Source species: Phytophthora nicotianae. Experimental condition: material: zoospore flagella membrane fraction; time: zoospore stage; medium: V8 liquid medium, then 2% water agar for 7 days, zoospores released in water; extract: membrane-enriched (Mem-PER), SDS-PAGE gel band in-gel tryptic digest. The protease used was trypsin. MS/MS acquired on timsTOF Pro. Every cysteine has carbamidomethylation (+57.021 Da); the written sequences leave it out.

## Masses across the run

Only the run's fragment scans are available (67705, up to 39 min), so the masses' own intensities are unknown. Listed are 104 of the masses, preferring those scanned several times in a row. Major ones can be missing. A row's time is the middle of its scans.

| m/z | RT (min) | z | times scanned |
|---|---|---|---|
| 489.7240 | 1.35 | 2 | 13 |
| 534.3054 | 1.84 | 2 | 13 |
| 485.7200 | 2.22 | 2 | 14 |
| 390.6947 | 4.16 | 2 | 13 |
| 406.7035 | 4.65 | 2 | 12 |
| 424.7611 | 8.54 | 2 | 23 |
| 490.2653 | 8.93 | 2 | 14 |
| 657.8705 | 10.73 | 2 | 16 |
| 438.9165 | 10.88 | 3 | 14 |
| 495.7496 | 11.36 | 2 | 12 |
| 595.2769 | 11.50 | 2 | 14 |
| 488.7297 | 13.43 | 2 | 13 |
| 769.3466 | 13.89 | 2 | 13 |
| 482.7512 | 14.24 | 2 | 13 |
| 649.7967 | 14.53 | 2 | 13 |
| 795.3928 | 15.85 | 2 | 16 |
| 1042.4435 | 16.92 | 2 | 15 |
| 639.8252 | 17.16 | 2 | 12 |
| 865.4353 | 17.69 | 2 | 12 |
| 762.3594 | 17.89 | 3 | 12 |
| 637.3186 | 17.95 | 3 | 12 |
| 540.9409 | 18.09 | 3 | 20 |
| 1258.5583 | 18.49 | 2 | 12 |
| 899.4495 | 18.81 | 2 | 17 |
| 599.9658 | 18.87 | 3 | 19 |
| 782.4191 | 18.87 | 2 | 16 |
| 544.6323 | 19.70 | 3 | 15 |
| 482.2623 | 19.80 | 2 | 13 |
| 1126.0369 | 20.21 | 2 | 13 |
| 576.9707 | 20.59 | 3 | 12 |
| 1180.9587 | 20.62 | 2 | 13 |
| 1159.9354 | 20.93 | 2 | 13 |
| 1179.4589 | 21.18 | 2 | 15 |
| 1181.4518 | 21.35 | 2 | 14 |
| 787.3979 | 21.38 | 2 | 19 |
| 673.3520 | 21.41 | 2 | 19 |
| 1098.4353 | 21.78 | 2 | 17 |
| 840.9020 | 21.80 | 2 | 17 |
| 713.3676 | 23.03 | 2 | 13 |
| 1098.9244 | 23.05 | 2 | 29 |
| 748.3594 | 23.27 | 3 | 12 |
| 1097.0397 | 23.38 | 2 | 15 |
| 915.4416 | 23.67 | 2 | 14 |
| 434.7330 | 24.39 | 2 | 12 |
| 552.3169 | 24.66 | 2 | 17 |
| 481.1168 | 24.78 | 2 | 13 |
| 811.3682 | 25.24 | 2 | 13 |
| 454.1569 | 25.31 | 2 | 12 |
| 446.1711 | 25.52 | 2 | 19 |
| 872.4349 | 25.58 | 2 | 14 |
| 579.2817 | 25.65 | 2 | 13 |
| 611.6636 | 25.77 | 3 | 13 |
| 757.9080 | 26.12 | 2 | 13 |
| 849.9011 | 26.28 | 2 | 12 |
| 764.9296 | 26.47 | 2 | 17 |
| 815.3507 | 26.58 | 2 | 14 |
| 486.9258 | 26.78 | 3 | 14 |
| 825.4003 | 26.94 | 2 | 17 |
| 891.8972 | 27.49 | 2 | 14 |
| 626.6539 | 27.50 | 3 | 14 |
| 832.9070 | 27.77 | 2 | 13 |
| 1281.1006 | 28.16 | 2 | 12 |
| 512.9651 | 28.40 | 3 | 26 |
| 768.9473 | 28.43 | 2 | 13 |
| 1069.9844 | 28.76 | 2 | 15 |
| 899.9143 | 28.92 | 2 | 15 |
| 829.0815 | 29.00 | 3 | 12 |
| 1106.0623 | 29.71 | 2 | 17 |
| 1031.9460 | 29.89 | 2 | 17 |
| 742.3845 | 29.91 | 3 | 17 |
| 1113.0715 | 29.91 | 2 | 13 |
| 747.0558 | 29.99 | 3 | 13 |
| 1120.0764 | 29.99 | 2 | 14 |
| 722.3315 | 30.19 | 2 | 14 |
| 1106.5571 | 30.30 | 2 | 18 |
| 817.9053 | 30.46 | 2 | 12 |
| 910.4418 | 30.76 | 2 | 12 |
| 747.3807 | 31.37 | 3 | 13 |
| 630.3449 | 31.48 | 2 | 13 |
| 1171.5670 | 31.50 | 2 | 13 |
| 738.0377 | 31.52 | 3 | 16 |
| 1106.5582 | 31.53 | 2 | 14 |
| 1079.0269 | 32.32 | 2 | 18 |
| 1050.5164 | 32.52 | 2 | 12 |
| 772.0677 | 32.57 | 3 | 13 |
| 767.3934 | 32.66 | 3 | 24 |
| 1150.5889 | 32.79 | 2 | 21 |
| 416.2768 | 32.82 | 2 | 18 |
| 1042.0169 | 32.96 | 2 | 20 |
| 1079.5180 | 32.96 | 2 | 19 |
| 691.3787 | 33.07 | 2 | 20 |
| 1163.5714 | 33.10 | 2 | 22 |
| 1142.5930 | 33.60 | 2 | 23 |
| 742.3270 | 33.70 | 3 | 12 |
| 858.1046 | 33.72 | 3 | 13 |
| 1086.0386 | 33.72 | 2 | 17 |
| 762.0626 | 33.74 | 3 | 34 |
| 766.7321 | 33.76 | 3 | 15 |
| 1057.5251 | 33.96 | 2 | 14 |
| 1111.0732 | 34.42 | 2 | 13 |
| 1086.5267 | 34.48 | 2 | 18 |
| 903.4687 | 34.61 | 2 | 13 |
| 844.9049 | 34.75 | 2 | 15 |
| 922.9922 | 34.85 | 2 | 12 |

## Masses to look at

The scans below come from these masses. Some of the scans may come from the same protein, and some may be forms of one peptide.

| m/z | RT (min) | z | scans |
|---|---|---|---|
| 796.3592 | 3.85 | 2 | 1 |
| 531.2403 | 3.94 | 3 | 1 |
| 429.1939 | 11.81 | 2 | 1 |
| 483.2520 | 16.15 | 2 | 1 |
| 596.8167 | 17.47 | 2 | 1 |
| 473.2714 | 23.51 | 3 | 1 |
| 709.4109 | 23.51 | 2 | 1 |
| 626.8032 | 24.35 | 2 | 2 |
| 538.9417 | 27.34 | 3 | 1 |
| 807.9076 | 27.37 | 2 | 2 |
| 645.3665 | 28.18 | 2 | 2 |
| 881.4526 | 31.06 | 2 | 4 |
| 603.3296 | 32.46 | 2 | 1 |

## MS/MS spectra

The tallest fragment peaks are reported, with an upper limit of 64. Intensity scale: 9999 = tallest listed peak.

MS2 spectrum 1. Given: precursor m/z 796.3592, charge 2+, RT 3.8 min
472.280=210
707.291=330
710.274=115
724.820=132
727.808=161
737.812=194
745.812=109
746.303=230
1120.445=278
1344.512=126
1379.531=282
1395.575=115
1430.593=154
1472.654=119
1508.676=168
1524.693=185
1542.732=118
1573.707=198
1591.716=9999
Peak identities: {"y4": 472.280, "b11": 1120.445, "precursor": 1591.716}
Assignment: ASNTSDGKDEDPVEK (prob. 0.50)

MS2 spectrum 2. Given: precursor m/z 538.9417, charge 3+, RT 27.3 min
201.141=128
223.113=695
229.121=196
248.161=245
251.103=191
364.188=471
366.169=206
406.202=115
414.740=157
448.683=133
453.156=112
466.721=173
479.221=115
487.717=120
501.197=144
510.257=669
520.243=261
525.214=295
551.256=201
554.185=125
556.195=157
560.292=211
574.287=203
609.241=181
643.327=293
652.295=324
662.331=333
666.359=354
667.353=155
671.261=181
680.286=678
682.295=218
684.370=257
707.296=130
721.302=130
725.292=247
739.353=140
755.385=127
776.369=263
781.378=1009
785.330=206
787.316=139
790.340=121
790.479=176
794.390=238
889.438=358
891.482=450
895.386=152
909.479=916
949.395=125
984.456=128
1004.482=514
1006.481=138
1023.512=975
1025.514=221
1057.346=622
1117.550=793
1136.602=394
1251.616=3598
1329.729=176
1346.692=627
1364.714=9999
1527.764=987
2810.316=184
Peak identities: {"y2 +TK": 248.161, "y4 +FD": 510.257, "y6 +GV": 666.359, "y7 +D": 781.378, "y8 +K": 909.479, "y9 +N": 1023.512, "y10 +I": 1136.602, "y11 +D": 1251.616, "y12 +L": 1364.714, "y13 +Y": 1527.764, "b2 +SY": 251.103, "b3 +L": 364.188, "b4 +D": 479.221, "b9": 1006.481, "y10-17^2": 560.292, "y12-18": 1346.692, "y13-18^2": 755.385, "b5-18": 574.287, "b8-17^2": 466.721, "internal LD": 229.121}
Assignment: SYLDINKDGVFDTK (prob. 0.99)

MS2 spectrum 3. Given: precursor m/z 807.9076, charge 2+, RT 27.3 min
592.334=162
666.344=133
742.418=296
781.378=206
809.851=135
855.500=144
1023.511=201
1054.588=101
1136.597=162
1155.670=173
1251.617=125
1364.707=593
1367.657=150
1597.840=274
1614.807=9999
The same neutral mass as scan 2, at another charge and at about the same time. Shared peaks include scan 2's y6, y7, y9, y10, y11 and y12.
Peak identities: {"y6": 666.344, "y7 +D": 781.378, "y9 +NK": 1023.511, "y10 +I": 1136.597, "y11 +D": 1251.617, "y12 +L": 1364.707, "b12": 1367.657, "precursor": 1614.807}
Assignment: SYLDINKDGVFDTK (prob. 0.90)

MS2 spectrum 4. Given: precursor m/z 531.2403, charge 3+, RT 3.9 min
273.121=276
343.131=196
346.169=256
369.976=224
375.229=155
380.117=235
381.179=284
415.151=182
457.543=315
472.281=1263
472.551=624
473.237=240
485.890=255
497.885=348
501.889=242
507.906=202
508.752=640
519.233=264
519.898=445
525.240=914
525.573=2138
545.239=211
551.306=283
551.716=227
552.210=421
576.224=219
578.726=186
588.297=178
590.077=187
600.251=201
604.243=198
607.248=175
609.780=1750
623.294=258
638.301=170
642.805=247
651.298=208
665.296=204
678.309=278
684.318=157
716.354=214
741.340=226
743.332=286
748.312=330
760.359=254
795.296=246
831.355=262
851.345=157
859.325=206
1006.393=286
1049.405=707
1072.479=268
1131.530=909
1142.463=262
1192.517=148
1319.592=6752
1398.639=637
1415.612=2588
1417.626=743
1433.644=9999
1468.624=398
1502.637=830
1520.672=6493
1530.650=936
Peak identities: {"y3 +VEK": 375.229, "y4 +P": 472.281, "y6 +ED": 716.354, "y9^2 +GKD": 508.752, "y10 +D": 1131.530, "y11^2 +S": 609.780, "y12 +T": 1319.592, "y13 +N": 1433.644, "y14 +S": 1520.672, "b3 +ASN": 273.121, "b6 +TSD": 576.224, "b8^2 +GK": 381.179, "y12-18^2": 651.298, "y13-18": 1415.612, "y14-18": 1502.637, "b8-18": 743.332, "b11-18^2": 551.716, "b11-17^2": 552.210, "b12-18^2": 600.251, "precursor-18^3": 525.240, "precursor-17^3": 525.573}
Assignment: ASNTSDGKDEDPVEK (prob. 0.99)

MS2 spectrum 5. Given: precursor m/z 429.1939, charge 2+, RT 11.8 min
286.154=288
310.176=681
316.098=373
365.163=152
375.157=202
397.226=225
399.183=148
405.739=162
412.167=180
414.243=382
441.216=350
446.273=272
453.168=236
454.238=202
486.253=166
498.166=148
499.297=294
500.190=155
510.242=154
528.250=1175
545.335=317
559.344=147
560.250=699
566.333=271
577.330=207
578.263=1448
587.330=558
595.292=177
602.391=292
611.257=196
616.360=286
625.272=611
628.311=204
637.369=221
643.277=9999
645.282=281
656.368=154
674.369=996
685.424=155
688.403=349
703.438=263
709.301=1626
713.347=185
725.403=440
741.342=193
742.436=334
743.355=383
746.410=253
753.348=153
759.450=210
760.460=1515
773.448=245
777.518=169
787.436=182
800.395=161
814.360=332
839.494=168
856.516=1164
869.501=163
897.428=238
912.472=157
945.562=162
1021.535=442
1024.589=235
Peak identities: {"y2 +YK": 310.176, "y3 +M": 441.216, "y4 +S": 528.250, "y5 +D": 643.277, "y4-18": 510.242, "y5-18": 625.272}
Assignment: DVDSMYK (prob. 0.70)

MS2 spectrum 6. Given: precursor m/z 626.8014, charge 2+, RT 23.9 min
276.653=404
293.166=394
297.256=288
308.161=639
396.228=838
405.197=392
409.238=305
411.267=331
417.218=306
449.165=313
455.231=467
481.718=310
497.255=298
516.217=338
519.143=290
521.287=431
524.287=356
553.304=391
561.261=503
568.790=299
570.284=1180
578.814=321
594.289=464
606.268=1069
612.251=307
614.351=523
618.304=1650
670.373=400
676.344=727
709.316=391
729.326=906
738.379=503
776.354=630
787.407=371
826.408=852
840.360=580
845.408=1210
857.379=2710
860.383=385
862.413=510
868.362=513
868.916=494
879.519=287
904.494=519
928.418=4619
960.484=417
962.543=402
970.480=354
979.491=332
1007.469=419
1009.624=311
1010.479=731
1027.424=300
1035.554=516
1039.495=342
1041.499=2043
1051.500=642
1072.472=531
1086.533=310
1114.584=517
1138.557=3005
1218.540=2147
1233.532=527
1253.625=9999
Peak identities: {"y5": 729.326, "y6 +Q": 857.379, "y7 +A": 928.418, "y8 +L": 1041.499, "y9 +P": 1138.557, "b4": 396.228, "b5 +Q": 524.287, "y6-17": 840.360, "y9-17^2": 561.261, "b3-17": 308.161}
Assignment: NPLAQDFEYR (prob. 0.99)

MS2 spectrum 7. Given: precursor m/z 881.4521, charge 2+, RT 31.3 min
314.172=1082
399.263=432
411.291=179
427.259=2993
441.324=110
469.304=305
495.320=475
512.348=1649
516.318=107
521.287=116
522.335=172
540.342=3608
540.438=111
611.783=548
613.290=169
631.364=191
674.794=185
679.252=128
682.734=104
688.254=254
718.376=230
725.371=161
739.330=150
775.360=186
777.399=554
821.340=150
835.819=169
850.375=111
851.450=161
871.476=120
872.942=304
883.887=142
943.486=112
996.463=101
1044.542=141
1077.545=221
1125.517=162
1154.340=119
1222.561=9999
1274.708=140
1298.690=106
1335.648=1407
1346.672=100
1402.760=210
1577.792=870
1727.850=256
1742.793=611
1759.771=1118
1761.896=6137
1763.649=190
Peak identities: {"y4": 516.318, "y6 +SN(+0.98)": 718.376, "y8 +DY": 996.463, "y9 +E": 1125.517, "y10 +P": 1222.561, "y10^2": 611.783, "y11 +L": 1335.648, "y13 +EL": 1577.792, "b3 +LAE": 314.172, "b4 +L": 427.259, "b5 +L": 540.342, "b9": 1044.542, "b5-18": 522.335, "a4": 399.263, "a5": 512.348, "precursor-17^2": 872.942, "precursor": 1761.896}
Assignment: LAELLPEDYSN(+0.98)LQQK (prob. 0.85); LAELLPEDYSNLQQ(+0.98)K (prob. 0.05); LAELLPEDYSNLQ(+0.98)QK (prob. 0.05)
The peaks do not settle the modification site.

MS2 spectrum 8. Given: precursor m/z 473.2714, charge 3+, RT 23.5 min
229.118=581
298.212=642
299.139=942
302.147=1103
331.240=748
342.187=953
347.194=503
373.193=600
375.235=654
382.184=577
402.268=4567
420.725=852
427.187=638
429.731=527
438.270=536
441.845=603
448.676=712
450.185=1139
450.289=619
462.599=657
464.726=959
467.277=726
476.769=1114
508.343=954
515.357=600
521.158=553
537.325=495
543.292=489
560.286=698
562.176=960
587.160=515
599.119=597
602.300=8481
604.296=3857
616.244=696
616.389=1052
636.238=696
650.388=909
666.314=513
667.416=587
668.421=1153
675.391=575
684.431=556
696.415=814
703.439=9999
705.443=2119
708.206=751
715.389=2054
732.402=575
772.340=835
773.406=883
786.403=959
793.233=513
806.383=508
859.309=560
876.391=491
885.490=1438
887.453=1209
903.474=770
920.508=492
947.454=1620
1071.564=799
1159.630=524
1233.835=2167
Peak identities: {"y3 +IAK": 331.240, "y4 +A": 402.268, "y5 +I": 515.357, "y7 +ST": 703.439, "b5": 602.300, "b6 +L": 715.389, "b8 +ST": 903.474, "b3-17": 342.187, "precursor-18^3": 467.277, "internal IAI": 298.212}
Assignment: KMVQDLSTIAIAK (prob. 0.90)

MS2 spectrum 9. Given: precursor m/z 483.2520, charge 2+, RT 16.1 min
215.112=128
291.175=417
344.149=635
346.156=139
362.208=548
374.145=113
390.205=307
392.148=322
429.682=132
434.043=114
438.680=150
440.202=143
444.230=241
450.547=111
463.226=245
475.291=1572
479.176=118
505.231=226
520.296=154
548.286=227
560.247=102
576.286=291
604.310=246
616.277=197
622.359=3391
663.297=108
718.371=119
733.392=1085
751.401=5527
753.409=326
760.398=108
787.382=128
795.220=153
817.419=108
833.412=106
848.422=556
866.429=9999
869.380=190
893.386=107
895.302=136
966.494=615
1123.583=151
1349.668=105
Peak identities: {"y4": 362.208, "y5 +L": 475.291, "y6 +F": 622.359, "y7 +E": 751.401, "y8 +D": 866.429, "b3 +VDE": 344.149, "b5 +FL": 604.310, "y7-18": 733.392, "y8-18": 848.422, "internal EFL": 390.205, "internal DEF": 392.148, "internal DEFL": 505.231}
Assignment: VDEFLASGK (prob. 0.99)

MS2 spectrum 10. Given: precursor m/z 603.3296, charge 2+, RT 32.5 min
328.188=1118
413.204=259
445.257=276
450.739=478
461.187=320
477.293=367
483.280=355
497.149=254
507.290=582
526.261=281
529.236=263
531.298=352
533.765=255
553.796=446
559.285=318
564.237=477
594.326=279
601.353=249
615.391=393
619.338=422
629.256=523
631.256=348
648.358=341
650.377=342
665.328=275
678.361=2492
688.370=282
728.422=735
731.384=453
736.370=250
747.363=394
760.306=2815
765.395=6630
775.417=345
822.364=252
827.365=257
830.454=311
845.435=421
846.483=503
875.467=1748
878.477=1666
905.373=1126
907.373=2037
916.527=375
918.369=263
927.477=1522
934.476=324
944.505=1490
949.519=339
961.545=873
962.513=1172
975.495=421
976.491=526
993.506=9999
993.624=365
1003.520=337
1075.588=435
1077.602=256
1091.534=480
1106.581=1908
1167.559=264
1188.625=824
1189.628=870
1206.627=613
Peak identities: {"y4": 531.298, "y5 +F": 678.361, "y6 +S": 765.395, "y7 +L": 878.477, "y8 +D": 993.506, "y9 +L": 1106.581, "y9^2": 553.796, "b3 +VLD": 328.188, "y8-18": 975.495, "y8-17": 976.491, "precursor-18^2": 594.326}
Assignment: VLDLSFNEIR (prob. 0.99)

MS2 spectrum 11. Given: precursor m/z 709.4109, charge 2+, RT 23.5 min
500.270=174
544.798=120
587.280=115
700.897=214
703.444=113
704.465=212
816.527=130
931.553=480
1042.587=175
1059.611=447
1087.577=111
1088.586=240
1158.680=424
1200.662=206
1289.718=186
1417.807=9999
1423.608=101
Peak identities: {"y7": 703.444, "y8 +L": 816.527, "y9 +D": 931.553, "y10 +Q": 1059.611, "y11 +V": 1158.680, "y12 +M": 1289.718, "b10": 1087.577, "b11 +I": 1200.662, "y10-17": 1042.587, "b9-17^2": 500.270, "precursor-17^2": 700.897}
Assignment: KMVQDLSTIAIAK (prob. 0.99)

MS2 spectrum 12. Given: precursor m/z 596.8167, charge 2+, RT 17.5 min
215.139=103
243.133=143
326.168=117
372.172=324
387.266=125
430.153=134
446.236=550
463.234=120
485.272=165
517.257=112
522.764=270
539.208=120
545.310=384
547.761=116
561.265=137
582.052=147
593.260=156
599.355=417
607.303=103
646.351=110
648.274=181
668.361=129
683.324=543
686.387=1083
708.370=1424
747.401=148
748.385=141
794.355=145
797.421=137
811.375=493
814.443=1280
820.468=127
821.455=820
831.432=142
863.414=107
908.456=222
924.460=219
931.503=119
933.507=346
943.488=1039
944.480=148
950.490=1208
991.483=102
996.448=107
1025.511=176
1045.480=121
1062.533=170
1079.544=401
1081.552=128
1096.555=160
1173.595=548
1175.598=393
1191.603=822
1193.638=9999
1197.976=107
Peak identities: {"y4": 446.236, "y5 +V": 545.310, "y6 +Y": 708.370, "y7 +L": 821.455, "y8 +E": 950.490, "y9 +E": 1079.544, "b2 +LE": 243.133, "b3 +E": 372.172, "b6 +LYV": 747.401, "a2": 215.139}
Assignment: LEELYVANNK (prob. 0.99)

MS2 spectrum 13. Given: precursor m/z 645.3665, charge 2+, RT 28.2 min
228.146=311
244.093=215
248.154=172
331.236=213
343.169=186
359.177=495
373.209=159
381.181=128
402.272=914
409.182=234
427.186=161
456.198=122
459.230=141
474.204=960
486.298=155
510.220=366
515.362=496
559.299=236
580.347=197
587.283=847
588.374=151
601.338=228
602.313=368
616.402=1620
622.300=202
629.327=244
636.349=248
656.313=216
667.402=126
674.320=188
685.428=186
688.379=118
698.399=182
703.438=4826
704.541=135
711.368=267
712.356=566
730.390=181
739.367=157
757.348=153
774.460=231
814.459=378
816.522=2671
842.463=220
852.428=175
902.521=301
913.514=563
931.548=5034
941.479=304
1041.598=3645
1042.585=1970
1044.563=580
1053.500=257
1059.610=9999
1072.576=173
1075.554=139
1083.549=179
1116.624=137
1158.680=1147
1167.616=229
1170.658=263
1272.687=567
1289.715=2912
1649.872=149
Compared with scan 8, this peptide measures about 128.07 Da lighter. Shared peaks include that scan's y3, y4, y5 and y7.
Peak identities: {"y3 +IAK": 331.236, "y4 +A": 402.272, "y5 +I": 515.362, "y6 +T": 616.402, "y7 +S": 703.438, "y8 +L": 816.522, "y9 +D": 931.548, "y10 +Q": 1059.610, "y11 +V": 1158.680, "b3 +MVQ": 359.177, "b4 +D": 474.204, "b5 +L": 587.283, "b6 +S": 674.320, "b10": 1072.576, "y7-18": 685.428, "y10-18": 1041.598, "y10-17": 1042.585, "b4-18": 456.198, "b6-18": 656.313, "b9-18": 941.479, "precursor": 1289.715, "internal QD": 244.093, "internal STIA": 373.209}
Assignment: MVQDLSTIAIAK (prob. 0.99)

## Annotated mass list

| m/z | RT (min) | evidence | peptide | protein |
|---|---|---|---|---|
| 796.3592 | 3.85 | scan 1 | ASNTSDGKDEDPVEK (uncertain) | EF-hand domain-containing protein (W2KG82), if the peptide is right |
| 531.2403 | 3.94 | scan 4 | ASNTSDGKDEDPVEK | EF-hand domain-containing protein (W2KG82) |
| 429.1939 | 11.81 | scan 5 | DVDSMYK (uncertain) | EF-hand domain-containing protein (W2KG82), if the peptide is right |
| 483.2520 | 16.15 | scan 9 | VDEFLASGK | EF-hand domain-containing protein (W2KG82) |
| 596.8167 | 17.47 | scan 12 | LEELYVANNK | Phosphatase 1 regulatory subunit 7 protein (A0A0W8CED2) |
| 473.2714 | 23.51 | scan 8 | KMVQDLSTIAIAK | EF-hand domain-containing protein (W2KG82) |
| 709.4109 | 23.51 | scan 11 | KMVQDLSTIAIAK | EF-hand domain-containing protein (W2KG82) |
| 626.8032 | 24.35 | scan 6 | NPLAQDFEYR | Phosphatase 1 regulatory subunit 7 protein (A0A0W8CED2) |
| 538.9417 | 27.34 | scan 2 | SYLDINKDGVFDTK | EF-hand domain-containing protein (W2KG82) |
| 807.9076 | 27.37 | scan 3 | SYLDINKDGVFDTK | EF-hand domain-containing protein (W2KG82) |
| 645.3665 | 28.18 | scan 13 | MVQDLSTIAIAK | EF-hand domain-containing protein (W2KG82) |
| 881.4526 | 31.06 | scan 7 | LAELLPEDYSN(+0.98)LQQK (site uncertain) | EF-hand domain-containing protein (W2KG82) |
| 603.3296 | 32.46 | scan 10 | VLDLSFNEIR | Phosphatase 1 regulatory subunit 7 protein (A0A0W8CED2) |

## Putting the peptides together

- Scans 2, 3, 4, 7, 8, 9, 11 and 13: 6 peptides of EF-hand domain-containing protein (L917_16000, W2KG82). These scans cover residues 95-109, 112-148 and 206-219 of its 253 residues. Scans 1 and 5 may belong here too.
- Scans 6, 10 and 12: 3 peptides of Phosphatase 1 regulatory subunit 7 protein (AM587_10007433, A0A0W8CED2). These scans cover residues 132-141, 152-161 and 318-327 of its 353 residues.